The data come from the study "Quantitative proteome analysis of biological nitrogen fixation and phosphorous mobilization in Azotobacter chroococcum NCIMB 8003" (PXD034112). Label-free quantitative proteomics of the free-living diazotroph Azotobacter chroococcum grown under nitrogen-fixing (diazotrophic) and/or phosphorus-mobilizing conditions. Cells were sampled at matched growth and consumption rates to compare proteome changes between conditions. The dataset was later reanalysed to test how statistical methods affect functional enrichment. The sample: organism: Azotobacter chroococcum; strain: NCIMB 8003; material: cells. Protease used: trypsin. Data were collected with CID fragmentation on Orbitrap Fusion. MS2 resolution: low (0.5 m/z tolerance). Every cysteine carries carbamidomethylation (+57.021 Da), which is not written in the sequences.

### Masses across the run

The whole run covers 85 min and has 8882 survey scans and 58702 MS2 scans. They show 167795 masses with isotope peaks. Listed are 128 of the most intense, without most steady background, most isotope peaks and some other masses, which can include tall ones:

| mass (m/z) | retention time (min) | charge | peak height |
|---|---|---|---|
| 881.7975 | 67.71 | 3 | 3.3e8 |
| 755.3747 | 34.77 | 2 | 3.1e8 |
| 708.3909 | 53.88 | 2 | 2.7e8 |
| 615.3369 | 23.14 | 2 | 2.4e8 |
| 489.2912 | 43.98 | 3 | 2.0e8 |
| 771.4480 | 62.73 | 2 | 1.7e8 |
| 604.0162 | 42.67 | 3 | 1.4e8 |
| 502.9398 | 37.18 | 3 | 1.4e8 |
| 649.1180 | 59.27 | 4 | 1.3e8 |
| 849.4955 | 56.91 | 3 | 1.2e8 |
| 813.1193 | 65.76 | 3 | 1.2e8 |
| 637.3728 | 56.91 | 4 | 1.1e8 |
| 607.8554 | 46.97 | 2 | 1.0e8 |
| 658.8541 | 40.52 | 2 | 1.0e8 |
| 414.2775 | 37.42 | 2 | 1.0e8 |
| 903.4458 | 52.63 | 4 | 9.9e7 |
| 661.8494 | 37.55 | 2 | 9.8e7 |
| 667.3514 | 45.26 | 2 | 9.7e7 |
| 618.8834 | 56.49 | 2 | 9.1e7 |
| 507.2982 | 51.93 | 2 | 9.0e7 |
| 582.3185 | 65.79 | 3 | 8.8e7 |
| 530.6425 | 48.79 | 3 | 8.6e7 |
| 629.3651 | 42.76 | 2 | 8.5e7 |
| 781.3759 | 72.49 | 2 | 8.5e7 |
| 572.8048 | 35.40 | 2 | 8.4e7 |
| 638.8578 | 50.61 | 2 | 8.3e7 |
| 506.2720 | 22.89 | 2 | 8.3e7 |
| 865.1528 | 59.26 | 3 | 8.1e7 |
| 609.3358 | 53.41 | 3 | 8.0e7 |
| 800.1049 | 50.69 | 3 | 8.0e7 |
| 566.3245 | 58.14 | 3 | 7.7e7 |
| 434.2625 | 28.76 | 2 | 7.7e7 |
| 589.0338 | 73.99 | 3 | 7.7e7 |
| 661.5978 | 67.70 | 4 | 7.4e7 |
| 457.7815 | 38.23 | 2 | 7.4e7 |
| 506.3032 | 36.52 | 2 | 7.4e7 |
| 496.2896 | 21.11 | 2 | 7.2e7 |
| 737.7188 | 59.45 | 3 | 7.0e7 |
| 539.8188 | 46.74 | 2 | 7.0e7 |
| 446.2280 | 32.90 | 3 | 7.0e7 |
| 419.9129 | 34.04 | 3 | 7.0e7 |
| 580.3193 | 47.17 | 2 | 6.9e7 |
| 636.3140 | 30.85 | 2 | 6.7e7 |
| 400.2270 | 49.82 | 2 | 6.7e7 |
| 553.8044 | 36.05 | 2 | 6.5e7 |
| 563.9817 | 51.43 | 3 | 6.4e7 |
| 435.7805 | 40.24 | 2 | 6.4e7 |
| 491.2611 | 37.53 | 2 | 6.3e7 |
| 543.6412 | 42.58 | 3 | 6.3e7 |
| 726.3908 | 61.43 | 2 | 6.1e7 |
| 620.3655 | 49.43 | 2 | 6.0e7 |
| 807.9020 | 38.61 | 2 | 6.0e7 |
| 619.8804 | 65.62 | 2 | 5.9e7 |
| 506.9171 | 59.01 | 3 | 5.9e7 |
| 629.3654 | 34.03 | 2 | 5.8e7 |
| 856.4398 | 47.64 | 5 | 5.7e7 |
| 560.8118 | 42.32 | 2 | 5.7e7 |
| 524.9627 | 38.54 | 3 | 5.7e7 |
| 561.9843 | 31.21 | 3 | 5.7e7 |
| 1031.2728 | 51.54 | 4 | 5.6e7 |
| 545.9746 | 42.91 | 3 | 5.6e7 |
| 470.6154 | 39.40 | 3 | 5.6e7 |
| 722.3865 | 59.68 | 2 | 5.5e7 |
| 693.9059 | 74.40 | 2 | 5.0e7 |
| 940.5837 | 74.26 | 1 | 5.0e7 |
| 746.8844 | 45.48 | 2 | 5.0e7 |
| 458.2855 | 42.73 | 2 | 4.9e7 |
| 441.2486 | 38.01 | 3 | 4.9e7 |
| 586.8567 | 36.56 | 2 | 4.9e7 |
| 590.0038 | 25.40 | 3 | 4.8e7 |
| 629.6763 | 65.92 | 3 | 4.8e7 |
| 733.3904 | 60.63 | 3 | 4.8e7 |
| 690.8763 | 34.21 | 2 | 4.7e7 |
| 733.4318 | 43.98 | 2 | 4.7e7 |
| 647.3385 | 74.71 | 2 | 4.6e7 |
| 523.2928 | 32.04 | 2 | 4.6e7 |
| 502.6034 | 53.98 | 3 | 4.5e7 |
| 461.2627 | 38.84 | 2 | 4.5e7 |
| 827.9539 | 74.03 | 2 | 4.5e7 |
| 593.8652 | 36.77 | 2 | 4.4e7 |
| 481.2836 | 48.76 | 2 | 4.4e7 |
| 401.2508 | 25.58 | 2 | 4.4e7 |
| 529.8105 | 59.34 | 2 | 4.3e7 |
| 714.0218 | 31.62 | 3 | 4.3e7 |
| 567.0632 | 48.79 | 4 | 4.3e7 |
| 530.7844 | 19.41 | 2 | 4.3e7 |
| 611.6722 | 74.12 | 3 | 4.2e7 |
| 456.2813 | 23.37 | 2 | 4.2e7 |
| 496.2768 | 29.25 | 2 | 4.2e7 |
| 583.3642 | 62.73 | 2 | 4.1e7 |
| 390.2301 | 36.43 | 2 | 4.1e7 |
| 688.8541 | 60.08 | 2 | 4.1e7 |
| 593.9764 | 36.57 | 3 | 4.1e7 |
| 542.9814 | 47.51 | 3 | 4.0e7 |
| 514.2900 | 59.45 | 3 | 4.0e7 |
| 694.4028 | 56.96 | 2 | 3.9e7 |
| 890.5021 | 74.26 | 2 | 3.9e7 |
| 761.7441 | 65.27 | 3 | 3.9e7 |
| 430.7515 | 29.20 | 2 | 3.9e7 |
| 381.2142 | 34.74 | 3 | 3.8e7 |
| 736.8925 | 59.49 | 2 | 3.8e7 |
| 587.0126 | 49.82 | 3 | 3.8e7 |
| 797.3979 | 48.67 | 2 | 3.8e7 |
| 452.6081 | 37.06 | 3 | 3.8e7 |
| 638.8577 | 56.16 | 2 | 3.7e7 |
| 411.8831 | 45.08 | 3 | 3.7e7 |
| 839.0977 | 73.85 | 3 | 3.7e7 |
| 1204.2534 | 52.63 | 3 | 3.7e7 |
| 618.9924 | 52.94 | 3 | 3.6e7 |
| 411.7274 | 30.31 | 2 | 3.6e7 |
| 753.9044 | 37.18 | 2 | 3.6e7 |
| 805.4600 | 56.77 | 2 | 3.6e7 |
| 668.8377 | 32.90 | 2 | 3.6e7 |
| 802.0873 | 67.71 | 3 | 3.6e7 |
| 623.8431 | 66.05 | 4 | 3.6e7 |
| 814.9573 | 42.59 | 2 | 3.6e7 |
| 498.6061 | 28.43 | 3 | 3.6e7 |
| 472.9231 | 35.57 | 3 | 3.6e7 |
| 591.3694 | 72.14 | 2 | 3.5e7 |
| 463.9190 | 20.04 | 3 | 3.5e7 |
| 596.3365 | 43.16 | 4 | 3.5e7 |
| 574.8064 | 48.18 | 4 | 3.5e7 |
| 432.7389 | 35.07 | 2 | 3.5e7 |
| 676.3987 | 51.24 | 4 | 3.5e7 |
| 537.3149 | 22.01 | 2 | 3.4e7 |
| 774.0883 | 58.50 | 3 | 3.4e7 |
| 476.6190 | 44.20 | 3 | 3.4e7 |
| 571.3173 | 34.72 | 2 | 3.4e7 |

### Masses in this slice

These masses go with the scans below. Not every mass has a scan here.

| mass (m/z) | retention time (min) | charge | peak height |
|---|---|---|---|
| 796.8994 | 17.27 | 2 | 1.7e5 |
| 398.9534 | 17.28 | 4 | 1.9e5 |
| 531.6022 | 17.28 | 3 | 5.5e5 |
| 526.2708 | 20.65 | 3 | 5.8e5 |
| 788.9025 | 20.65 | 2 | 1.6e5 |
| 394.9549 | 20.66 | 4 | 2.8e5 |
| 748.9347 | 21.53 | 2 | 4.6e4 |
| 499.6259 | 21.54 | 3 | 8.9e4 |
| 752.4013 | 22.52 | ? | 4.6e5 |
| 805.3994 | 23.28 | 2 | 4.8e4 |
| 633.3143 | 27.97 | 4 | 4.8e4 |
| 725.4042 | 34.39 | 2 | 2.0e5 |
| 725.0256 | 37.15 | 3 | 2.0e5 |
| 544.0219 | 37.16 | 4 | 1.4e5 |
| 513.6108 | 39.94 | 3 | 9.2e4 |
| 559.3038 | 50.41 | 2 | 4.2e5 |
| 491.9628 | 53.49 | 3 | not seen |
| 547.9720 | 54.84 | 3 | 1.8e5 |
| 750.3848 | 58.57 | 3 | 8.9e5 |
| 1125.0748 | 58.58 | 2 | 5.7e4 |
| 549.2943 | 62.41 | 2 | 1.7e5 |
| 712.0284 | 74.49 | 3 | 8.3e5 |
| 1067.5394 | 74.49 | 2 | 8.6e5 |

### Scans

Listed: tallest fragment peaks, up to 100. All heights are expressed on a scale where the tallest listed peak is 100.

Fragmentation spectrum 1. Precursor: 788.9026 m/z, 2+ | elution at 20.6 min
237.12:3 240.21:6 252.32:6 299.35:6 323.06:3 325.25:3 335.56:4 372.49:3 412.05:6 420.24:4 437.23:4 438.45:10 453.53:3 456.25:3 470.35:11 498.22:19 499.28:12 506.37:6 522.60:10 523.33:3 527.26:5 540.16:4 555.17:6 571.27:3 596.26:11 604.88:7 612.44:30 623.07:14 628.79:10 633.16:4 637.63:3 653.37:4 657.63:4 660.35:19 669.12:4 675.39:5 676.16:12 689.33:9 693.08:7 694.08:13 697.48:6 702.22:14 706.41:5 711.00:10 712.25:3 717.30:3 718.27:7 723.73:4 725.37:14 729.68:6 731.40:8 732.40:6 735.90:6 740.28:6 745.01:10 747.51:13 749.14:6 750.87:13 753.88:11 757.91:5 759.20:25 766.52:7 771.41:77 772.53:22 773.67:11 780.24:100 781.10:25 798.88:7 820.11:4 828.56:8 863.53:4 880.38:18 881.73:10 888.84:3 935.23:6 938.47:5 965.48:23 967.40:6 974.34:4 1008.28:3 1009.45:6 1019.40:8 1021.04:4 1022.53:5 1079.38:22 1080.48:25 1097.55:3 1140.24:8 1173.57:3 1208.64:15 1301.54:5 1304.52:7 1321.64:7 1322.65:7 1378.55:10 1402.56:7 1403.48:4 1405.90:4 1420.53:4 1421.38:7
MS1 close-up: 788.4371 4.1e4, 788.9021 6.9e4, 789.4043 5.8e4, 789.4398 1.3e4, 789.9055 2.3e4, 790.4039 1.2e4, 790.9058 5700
Annotation: 470.35 -> a4; 498.22 -> y4 or b4; 555.17 -> y5; 612.44 -> y6; 697.48 -> b6; 731.40 -> y7-H2O; 780.24 -> p-H2O^2; 828.56 -> b7; 880.38 -> y8; 965.48 -> b8; 1008.28 -> y9; 1022.53 -> b9; 1079.38 -> y10 or b10; 1208.64 -> y11; 1304.52 -> y12-NH3; 1321.64 -> y12; 1322.65 -> y12 13C; 1402.56 -> b13; 1403.48 -> b13 13C
Peptide matches:
1) VRLEAQMHGGGHER [0.99]

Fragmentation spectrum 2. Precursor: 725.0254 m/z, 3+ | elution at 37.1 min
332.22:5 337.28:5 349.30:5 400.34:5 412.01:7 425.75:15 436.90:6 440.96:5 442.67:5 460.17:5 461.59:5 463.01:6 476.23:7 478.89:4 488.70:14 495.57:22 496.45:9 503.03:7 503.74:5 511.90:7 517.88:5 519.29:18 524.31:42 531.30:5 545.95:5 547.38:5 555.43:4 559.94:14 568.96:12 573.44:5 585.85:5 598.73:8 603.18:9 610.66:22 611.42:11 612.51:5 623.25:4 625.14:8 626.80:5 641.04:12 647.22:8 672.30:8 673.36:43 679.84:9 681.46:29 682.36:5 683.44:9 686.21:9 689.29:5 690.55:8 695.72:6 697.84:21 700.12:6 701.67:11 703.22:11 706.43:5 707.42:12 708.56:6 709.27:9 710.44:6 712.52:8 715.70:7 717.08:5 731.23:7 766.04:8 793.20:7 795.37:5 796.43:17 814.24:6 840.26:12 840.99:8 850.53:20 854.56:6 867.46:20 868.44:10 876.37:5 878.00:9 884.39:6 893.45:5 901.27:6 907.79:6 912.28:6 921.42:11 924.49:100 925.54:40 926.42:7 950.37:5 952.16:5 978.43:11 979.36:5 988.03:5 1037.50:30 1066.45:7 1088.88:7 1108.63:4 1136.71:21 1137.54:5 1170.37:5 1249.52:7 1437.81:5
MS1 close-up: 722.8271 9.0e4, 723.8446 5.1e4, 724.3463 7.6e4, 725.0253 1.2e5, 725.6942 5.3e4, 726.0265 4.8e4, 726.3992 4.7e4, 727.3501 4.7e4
Annotation: 332.22 -> y3; 425.75 -> b8^2; 495.57 -> y4; 496.45 -> y4 13C; 519.29 -> b5; 524.31 -> b11-H2O^2; 559.94 -> b12-H2O^2; 568.96 -> b12^2; 598.73 -> y12^2; 681.46 -> y6; 682.36 -> y6 13C; 697.84 -> y15^2; 701.67 -> y21^3; 796.43 -> y7; 840.26 -> b18^2; 850.53 -> b8 or y8-NH3; 867.46 -> y8; 868.44 -> y8 13C; 921.42 -> b9 or b19^2; 924.49 -> y9; 925.54 -> y9 13C; 978.43 -> b10; 979.36 -> b10 13C; 1037.50 -> y10; 1108.63 -> y11; 1136.71 -> b12; 1137.54 -> b12 13C; 1249.52 -> b13
Peptide matches:
1) AAYRGEMAAGSALGADADYGKK [0.99]

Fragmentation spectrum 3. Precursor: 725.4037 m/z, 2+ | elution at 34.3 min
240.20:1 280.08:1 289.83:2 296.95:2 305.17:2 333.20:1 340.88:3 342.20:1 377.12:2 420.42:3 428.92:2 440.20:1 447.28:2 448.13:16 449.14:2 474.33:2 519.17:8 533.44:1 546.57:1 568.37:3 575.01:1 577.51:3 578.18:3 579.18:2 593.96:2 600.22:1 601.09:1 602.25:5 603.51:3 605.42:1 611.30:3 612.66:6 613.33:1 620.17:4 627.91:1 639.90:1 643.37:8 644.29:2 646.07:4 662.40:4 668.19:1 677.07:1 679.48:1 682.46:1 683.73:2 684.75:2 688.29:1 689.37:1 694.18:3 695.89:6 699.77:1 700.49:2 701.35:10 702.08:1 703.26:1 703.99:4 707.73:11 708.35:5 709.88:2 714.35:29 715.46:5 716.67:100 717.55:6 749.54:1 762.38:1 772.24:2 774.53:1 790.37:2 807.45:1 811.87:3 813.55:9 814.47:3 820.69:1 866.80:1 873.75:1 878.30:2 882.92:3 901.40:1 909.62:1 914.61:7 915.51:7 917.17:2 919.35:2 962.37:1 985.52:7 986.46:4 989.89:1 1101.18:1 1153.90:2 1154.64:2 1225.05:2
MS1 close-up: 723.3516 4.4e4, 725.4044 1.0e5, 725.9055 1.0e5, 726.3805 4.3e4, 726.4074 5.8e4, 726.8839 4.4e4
Annotation: 448.13 -> b5-NH3; 449.14 -> b5-NH3 13C; 519.17 -> b6-NH3; 577.51 -> y13^2; 643.37 -> y7; 644.29 -> y7 13C; 708.35 -> a8; 714.35 -> y8; 715.46 -> y8 13C; 716.67 -> p-H2O^2; 813.55 -> y9; 814.47 -> y9 13C; 914.61 -> y10; 985.52 -> y11; 986.46 -> y11 13C
Peptide matches:
1) QPAPAATVAPAAASAR [0.99]

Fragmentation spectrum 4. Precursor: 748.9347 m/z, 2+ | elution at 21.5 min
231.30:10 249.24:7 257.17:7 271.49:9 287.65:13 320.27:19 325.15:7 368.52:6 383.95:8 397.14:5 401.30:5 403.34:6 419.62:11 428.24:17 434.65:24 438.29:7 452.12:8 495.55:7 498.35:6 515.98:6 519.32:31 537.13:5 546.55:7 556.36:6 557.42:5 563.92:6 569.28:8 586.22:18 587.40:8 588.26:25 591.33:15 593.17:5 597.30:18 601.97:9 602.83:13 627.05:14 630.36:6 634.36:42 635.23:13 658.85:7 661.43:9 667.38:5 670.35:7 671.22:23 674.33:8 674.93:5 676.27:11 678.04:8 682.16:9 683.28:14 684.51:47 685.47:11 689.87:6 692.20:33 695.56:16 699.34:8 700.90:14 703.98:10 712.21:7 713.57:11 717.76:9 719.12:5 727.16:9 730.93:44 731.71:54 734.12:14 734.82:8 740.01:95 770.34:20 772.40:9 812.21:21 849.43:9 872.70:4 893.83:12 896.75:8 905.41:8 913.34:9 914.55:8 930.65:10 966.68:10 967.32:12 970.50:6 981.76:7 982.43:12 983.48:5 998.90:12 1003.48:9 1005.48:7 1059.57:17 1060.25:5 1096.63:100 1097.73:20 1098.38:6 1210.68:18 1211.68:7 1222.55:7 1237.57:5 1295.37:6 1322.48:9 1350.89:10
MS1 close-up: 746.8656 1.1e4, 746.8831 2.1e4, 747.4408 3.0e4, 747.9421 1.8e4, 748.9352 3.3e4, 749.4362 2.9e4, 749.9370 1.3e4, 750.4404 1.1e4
Annotation: 401.30 -> b4; 498.35 -> b5; 699.34 -> a7; 713.57 -> y6; 740.01 -> p-H2O^2; 770.34 -> y7; 913.34 -> b9; 1096.63 -> y10; 1097.73 -> y10 13C; 1210.68 -> y11; 1211.68 -> y11 13C; 1237.57 -> b12; 1350.89 -> b13
Peptide matches:
1) TGKNPQTGEPVKIK [0.99]

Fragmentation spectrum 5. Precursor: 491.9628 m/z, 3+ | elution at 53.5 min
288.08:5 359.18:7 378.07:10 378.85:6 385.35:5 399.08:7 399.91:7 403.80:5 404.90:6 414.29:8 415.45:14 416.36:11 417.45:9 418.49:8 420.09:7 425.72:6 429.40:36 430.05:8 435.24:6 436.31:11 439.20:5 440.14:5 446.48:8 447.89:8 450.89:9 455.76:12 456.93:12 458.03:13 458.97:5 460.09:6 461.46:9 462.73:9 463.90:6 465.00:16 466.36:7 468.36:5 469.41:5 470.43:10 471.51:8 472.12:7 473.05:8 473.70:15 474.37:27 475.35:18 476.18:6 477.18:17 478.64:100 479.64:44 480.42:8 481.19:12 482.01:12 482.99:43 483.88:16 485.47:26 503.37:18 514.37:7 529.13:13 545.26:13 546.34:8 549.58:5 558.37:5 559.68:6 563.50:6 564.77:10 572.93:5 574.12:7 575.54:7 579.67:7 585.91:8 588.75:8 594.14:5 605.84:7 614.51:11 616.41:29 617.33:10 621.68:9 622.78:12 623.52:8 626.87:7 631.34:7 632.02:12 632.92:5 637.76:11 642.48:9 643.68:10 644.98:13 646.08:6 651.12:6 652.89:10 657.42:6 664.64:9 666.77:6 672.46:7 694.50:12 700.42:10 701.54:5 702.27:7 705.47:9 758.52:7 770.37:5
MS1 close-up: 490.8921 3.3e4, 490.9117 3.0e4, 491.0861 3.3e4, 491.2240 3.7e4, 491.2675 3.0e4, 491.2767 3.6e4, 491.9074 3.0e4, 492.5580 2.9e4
Annotation: 415.45 -> y9^2; 429.40 -> b8^2; 450.89 -> y10^2; 758.52 -> b7
Peptide matches:
1) MSKKVALVLGSGGAR [0.25]

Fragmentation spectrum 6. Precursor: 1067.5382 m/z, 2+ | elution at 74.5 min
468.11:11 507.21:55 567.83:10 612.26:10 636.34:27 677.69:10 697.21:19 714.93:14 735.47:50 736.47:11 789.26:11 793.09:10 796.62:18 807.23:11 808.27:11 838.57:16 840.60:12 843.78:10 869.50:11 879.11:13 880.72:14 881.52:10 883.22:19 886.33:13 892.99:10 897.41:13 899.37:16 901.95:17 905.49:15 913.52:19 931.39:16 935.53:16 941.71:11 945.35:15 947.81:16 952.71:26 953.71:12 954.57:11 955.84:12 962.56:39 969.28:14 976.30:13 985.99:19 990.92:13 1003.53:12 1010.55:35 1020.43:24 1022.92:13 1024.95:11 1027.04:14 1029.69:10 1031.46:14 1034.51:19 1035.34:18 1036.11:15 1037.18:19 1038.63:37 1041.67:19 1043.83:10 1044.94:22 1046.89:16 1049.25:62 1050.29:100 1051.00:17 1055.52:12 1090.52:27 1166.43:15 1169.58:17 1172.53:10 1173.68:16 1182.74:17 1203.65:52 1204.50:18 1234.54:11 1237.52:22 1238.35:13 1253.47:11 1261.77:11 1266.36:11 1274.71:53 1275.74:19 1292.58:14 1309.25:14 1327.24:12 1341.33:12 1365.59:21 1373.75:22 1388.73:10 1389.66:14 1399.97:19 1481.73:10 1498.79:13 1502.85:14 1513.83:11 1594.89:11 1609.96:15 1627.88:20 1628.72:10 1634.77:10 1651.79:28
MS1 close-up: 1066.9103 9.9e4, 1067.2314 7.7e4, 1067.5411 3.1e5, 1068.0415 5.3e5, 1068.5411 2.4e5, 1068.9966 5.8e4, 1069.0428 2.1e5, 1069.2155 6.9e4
Annotation: 507.21 -> y4; 636.34 -> y5; 735.47 -> y6; 736.47 -> y6 13C; 931.39 -> b9; 952.71 -> y17^2; 962.56 -> y8; 1090.52 -> y9; 1172.53 -> b11; 1203.65 -> y10; 1204.50 -> y10 13C; 1274.71 -> y11; 1275.74 -> y11 13C; 1373.75 -> y12; 1481.73 -> b14-NH3; 1498.79 -> b14; 1502.85 -> y13; 1627.88 -> b15; 1628.72 -> b15 13C
Peptide matches:
1) TESENAEVALQNIVEGFQR [0.99]

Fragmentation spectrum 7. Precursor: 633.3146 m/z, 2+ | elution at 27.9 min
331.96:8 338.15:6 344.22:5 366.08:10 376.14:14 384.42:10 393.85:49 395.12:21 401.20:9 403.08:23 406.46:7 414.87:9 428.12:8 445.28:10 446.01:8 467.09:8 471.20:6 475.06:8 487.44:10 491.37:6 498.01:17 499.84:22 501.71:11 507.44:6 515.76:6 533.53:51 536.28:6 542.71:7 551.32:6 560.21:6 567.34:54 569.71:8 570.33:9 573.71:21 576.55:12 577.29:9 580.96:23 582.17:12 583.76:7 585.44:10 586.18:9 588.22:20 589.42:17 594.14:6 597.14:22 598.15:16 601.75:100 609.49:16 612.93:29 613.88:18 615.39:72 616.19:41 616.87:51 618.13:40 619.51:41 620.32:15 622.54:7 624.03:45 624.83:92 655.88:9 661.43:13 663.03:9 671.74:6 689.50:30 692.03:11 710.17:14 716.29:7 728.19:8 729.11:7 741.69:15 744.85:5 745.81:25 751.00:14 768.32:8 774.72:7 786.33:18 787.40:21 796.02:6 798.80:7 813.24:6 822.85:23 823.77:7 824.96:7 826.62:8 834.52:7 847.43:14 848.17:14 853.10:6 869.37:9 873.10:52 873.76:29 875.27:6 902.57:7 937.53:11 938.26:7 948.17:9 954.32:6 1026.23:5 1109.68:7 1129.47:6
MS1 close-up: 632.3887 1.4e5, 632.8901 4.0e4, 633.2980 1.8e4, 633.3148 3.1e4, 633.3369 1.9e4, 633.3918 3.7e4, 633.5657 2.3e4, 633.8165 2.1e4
Annotation: none made
Peptide matches: no reliable match

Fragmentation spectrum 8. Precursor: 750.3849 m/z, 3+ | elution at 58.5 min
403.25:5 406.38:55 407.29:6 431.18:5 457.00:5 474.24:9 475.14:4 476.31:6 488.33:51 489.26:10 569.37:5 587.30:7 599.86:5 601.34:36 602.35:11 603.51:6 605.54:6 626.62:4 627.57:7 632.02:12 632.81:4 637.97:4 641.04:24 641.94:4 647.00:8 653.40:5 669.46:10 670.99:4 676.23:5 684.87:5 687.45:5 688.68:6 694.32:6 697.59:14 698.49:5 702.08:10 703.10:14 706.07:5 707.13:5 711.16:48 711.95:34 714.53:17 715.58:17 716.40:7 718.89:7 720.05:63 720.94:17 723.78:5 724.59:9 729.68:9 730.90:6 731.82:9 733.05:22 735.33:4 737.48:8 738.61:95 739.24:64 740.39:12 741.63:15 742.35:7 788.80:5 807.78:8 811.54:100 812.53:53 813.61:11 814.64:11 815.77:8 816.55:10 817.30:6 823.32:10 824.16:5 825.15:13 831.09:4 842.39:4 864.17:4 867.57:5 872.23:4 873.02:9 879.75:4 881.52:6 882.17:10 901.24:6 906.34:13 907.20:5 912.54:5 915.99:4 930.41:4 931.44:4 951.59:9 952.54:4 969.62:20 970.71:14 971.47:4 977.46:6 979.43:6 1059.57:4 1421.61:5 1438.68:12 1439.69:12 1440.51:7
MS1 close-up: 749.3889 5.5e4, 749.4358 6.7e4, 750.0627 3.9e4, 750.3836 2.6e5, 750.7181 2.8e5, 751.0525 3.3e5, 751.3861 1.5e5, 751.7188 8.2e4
Annotation: 403.25 -> b3-H2O; 406.38 -> y8^2; 474.24 -> b4-H2O; 488.33 -> y5; 489.26 -> y5 13C; 587.30 -> b5-H2O; 601.34 -> y6; 602.35 -> y6 13C; 632.02 -> b10-H2O^2; 641.04 -> b10^2; 669.46 -> b11^2; 711.16 -> b12-H2O^2; 714.53 -> y7; 720.05 -> b12^2; 741.63 -> y14^2; 811.54 -> y8; 812.53 -> y8 13C; 823.32 -> y15^2; 825.15 -> b14^2; 881.52 -> b15^2; 912.54 -> y9; 951.59 -> y10-H2O; 969.62 -> y10; 970.71 -> y10 13C; 1438.68 -> b12; 1439.69 -> b12 13C
Peptide matches:
1) EYQALYHNNFGTPLLGQGAR [0.99]

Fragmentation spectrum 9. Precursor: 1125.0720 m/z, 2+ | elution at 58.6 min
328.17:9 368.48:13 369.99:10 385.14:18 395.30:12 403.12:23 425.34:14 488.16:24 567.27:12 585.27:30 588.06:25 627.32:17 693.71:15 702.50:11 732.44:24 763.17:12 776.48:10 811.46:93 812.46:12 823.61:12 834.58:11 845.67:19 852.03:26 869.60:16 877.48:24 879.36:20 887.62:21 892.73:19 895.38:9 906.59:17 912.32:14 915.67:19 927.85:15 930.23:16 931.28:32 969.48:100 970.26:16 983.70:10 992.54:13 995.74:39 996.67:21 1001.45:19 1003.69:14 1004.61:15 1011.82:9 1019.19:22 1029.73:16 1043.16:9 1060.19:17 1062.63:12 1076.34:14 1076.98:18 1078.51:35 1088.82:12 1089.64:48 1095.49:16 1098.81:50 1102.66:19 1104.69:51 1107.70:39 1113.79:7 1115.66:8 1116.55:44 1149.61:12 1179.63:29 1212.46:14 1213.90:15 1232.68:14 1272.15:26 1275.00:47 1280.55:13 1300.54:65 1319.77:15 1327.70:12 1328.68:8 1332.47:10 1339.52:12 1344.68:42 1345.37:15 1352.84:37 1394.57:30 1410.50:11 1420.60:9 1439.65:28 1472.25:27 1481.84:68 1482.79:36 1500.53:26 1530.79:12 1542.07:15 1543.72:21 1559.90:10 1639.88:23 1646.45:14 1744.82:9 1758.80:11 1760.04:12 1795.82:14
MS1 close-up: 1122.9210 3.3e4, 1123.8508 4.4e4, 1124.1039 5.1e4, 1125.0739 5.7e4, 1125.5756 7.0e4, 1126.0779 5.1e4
Same neutral mass as scan 8, in a different charge state and at about the same time. Recurring here: scan 8's y5, y8 and y10.
Annotation: 403.12 -> b3-H2O; 488.16 -> y5; 811.46 -> y8; 812.46 -> y8 13C; 877.48 -> a7; 969.48 -> y10; 1001.45 -> b8-H2O; 1116.55 -> y11; 1280.55 -> b10; 1327.70 -> y13-NH3; 1328.68 -> y13-NH3 13C; 1344.68 -> y13; 1420.60 -> b12-H2O; 1481.84 -> y14; 1482.79 -> y14 13C; 1744.82 -> b15-NH3
Peptide matches:
1) EYQALYHNNFGTPLLGQGAR [0.99]

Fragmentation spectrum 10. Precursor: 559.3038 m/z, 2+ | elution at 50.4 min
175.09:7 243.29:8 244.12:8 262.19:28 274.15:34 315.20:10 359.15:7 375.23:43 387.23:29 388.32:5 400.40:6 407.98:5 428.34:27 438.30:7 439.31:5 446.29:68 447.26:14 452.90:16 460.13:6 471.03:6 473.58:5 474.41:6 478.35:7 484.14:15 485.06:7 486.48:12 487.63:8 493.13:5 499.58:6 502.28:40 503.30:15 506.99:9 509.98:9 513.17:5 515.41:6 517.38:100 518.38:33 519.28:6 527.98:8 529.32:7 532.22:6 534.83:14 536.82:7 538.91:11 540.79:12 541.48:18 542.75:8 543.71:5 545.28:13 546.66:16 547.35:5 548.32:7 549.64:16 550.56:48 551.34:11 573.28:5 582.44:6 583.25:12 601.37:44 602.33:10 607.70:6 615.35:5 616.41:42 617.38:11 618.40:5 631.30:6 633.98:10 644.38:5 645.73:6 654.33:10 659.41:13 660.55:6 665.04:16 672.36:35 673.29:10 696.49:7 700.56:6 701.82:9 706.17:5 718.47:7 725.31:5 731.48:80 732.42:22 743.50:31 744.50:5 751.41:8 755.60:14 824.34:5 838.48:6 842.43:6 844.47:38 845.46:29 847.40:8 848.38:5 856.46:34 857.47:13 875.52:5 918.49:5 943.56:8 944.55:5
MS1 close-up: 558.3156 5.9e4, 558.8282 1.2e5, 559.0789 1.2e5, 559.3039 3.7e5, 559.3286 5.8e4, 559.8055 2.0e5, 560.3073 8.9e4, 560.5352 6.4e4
Annotation: 175.09 -> y1; 262.19 -> y2; 274.15 -> b3; 359.15 -> a4; 375.23 -> y3; 387.23 -> b4; 388.32 -> b4 13C; 428.34 -> y4-H2O; 446.29 -> y4; 447.26 -> y4 13C; 484.14 -> b5-H2O; 485.06 -> b5-H2O 13C; 502.28 -> b5; 503.30 -> b5 13C; 517.38 -> y5; 518.38 -> y5 13C; 550.56 -> p-H2O^2; 573.28 -> a6; 583.25 -> b6-H2O; 601.37 -> b6; 602.33 -> b6 13C; 616.41 -> y6; 617.38 -> y6 13C; 644.38 -> a7; 654.33 -> b7-H2O; 672.36 -> b7; 673.29 -> b7 13C; 725.31 -> b8-H2O; 731.48 -> y7; 732.42 -> y7 13C; 743.50 -> b8; 744.50 -> b8 13C; 838.48 -> b9-H2O; 844.47 -> y8; 856.46 -> b9; 857.47 -> b9 13C; 943.56 -> b10; 944.55 -> b10 13C
Peptide matches:
1) SGELDVAALSR [0.99]

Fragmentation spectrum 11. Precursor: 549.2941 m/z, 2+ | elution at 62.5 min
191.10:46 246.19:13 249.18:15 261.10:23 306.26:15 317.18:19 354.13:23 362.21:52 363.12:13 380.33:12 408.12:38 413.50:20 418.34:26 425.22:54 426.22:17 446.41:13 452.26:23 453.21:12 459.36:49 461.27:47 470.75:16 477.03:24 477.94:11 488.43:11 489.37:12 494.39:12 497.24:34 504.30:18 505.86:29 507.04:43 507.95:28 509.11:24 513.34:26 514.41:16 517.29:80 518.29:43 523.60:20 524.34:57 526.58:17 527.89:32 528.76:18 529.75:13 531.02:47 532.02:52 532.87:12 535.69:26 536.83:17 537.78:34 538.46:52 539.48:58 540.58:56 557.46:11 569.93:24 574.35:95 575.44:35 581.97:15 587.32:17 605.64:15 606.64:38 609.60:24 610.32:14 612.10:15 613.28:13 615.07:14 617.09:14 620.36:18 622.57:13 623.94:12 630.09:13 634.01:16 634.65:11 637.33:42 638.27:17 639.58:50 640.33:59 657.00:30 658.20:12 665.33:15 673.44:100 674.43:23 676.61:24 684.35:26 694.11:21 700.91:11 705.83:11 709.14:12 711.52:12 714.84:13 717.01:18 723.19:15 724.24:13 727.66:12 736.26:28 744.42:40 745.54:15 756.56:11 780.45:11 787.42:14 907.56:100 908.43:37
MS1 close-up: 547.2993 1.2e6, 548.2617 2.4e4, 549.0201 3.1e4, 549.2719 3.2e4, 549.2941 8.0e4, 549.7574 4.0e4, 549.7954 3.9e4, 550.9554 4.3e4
Annotation: none made
Peptide matches: no reliable match

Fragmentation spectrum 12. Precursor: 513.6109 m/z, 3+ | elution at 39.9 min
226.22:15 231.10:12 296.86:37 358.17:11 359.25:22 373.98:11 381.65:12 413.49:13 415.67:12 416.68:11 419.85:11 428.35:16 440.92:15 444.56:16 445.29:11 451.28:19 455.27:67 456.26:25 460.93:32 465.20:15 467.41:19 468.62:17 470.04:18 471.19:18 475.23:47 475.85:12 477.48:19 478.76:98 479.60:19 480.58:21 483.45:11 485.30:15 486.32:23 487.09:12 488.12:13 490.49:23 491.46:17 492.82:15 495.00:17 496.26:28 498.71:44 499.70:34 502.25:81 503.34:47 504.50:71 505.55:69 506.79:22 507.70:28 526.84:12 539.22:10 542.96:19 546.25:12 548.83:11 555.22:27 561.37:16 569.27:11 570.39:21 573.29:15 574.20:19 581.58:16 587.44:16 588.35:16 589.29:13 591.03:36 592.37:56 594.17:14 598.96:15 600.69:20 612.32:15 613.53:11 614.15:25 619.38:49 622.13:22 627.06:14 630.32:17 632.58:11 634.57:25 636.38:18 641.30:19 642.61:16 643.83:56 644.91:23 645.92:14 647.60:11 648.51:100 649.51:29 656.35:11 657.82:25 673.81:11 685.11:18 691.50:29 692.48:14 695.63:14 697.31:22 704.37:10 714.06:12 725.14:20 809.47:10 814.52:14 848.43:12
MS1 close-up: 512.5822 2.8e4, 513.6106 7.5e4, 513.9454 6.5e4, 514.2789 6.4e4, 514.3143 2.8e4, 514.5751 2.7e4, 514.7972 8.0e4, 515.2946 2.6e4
Annotation: 296.86 -> y6^2; 358.17 -> y4; 359.25 -> b3; 455.27 -> y5; 456.26 -> y5 13C; 498.71 -> y10^2; 542.96 -> b10^2; 591.03 -> y12^2; 592.37 -> y6; 630.32 -> b6; 648.51 -> y13^2 or b13^2; 691.50 -> y7; 692.48 -> y7 13C; 848.43 -> b8
Peptide matches:
1) DKDALSFAVHPGGPK [0.99]

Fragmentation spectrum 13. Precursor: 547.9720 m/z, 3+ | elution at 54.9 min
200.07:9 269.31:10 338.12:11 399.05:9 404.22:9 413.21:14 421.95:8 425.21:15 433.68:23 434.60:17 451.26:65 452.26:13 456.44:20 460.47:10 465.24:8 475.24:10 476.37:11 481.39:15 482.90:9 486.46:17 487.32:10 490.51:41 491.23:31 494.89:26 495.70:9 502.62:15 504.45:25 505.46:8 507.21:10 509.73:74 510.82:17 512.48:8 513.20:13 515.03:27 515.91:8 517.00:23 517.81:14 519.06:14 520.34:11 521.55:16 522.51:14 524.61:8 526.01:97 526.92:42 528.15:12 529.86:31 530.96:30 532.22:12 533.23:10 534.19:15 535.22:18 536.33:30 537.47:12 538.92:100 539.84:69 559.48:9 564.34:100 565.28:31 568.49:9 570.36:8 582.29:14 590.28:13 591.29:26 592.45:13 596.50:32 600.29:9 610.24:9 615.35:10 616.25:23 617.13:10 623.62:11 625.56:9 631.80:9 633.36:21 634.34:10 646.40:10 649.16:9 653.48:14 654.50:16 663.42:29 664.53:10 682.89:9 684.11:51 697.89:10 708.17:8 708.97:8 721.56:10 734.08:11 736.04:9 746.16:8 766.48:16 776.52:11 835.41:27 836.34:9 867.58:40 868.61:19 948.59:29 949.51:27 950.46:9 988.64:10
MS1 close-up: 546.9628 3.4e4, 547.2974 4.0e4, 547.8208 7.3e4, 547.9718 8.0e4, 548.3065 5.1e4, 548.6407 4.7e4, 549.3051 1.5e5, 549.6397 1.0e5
Annotation: 338.12 -> y2; 413.21 -> b3; 433.68 -> b7^2; 451.26 -> y3; 452.26 -> y3 13C; 490.51 -> b8^2; 494.89 -> y8^2; 509.73 -> y12^3; 526.01 -> b4; 526.92 -> b4 13C; 564.34 -> y4; 565.28 -> y4 13C; 596.50 -> b10^2; 615.35 -> y10^2; 663.42 -> y5; 664.53 -> y5 13C; 684.11 -> y11^2; 776.52 -> y6; 988.64 -> y8
Peptide matches:
1) DCHIKPDLVLIYR [0.50]
2) DCHIKPDLVLLYR [0.50]
The I/L forms fit the peaks equally well.

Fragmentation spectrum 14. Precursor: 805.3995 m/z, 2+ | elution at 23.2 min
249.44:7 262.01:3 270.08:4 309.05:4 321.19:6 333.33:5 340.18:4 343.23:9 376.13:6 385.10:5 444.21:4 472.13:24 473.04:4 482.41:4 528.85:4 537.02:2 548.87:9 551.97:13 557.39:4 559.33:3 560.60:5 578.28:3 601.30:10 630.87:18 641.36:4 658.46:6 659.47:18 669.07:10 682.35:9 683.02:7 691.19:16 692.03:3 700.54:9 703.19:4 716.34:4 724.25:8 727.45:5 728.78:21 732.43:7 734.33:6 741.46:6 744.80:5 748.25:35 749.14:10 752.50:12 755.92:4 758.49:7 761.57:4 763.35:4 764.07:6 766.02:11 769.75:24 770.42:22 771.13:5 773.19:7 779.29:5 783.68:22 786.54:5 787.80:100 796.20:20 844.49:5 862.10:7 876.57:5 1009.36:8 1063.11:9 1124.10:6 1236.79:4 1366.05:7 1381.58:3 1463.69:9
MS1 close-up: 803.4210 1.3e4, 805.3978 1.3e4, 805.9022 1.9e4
Annotation: 262.01 -> y2; 340.18 -> b3-NH3; 444.21 -> y4-H2O; 548.87 -> y5; 601.30 -> b5; 682.35 -> y12-H2O^2; 691.19 -> y12^2; 716.34 -> y7-H2O; 734.33 -> y7; 748.25 -> b6; 749.14 -> b6 13C; 796.20 -> p-H2O^2; 1009.36 -> y9; 1381.58 -> y12; 1463.69 -> b13
Peptide matches:
1) LDKEDFKGQSAEDK [0.99]

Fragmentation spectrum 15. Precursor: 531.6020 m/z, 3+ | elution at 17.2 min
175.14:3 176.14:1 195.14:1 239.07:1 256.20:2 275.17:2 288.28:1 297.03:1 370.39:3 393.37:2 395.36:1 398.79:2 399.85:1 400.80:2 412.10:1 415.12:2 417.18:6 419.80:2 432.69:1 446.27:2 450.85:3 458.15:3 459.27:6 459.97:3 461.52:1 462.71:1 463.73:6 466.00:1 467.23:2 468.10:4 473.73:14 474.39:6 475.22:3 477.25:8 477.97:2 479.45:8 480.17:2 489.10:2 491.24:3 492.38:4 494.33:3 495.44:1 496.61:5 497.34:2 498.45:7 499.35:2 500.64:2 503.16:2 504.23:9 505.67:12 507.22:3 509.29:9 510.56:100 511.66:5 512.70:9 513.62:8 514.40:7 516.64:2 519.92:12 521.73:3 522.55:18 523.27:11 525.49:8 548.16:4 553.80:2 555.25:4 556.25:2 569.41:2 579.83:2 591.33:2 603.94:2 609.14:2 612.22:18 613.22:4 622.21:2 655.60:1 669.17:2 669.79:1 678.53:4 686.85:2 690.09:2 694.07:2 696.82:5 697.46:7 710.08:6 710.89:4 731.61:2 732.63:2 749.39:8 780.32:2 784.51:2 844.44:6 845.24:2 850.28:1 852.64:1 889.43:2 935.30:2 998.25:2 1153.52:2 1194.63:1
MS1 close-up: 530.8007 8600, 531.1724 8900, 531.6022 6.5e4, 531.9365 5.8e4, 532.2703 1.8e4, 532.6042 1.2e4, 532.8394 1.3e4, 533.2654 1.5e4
Against scan 1, the neutral mass is about 15.99 Da heavier. The peaks in common include that scan's b6, y5 and y6. Shifted by that mass: that scan's b7 to 844.44.
Annotation: 175.14 -> y1; 256.20 -> b2; 473.73 -> b13^3; 491.24 -> b8^2; 510.56 -> b9-H2O^2; 512.70 -> y9^2; 519.92 -> b9^2; 555.25 -> y5; 612.22 -> y6; 613.22 -> y6 13C; 697.46 -> b6; 710.08 -> b13^2; 749.39 -> y7; 844.44 -> b7; 845.24 -> b7 13C
Peptide matches:
1) VRLEAQM(ox)HGGGHER [0.99]

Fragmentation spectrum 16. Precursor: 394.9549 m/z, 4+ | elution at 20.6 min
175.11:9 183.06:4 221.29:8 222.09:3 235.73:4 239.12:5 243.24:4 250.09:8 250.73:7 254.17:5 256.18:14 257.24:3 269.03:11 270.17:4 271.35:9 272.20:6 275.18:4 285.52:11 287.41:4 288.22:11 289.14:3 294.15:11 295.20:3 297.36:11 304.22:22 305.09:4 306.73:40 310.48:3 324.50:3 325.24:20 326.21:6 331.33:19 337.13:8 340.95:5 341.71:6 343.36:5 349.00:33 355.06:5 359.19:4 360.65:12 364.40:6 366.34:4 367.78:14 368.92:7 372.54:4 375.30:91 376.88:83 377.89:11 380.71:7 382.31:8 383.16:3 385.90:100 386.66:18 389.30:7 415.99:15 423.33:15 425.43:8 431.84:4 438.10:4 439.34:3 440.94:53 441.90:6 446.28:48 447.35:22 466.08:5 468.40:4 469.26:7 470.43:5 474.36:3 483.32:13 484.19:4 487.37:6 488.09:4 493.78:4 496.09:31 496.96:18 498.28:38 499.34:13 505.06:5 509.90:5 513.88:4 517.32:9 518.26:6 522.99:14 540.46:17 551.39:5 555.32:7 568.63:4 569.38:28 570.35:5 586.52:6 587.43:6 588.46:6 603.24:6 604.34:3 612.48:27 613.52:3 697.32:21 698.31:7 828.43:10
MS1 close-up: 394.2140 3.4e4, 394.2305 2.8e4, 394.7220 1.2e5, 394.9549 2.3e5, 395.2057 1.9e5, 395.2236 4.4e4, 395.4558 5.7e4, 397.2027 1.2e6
Same neutral mass as scan 1, in a different charge state and at about the same time. The peaks in common include scan 1's b6, b7 and y5.
Annotation: 175.11 -> y1; 221.29 -> y3^2; 239.12 -> b2-NH3; 256.18 -> b2; 304.22 -> y2; 306.73 -> y6^2; 337.13 -> y9^3; 360.65 -> y10^3 or b10^3; 375.30 -> y7^2; 440.94 -> y8^2; 483.32 -> b8^2; 498.28 -> y4 or b4; 540.46 -> y10^2 or b10^2; 551.39 -> b5-H2O; 555.32 -> y5; 569.38 -> b5; 570.35 -> b5 13C; 697.32 -> b6; 698.31 -> b6 13C; 828.43 -> b7
Peptide matches:
1) VRLEAQMHGGGHER [0.99]

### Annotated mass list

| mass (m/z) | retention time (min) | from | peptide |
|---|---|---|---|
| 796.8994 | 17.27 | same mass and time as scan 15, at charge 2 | VRLEAQM(ox)HGGGHER |
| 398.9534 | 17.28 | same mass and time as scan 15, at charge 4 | VRLEAQM(ox)HGGGHER |
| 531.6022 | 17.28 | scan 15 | VRLEAQM(ox)HGGGHER |
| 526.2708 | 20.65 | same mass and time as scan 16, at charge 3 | VRLEAQMHGGGHER |
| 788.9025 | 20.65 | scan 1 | VRLEAQMHGGGHER |
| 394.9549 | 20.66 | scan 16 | VRLEAQMHGGGHER |
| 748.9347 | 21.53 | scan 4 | TGKNPQTGEPVKIK |
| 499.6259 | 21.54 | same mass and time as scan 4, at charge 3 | TGKNPQTGEPVKIK |
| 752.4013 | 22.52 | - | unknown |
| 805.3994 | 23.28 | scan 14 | LDKEDFKGQSAEDK |
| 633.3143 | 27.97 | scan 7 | unknown |
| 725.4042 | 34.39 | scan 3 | QPAPAATVAPAAASAR |
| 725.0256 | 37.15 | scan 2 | AAYRGEMAAGSALGADADYGKK |
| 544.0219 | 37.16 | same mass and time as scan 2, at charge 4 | AAYRGEMAAGSALGADADYGKK |
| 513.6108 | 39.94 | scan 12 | DKDALSFAVHPGGPK |
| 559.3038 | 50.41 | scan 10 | SGELDVAALSR |
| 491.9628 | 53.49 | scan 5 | MSKKVALVLGSGGAR (only a guess) |
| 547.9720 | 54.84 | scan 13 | DCHIKPDLVLIYR (I or L uncertain) |
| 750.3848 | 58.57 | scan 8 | EYQALYHNNFGTPLLGQGAR |
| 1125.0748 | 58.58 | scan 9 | EYQALYHNNFGTPLLGQGAR |
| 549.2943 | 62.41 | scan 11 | unknown |
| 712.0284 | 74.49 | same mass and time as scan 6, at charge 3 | TESENAEVALQNIVEGFQR |
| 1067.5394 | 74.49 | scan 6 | TESENAEVALQNIVEGFQR |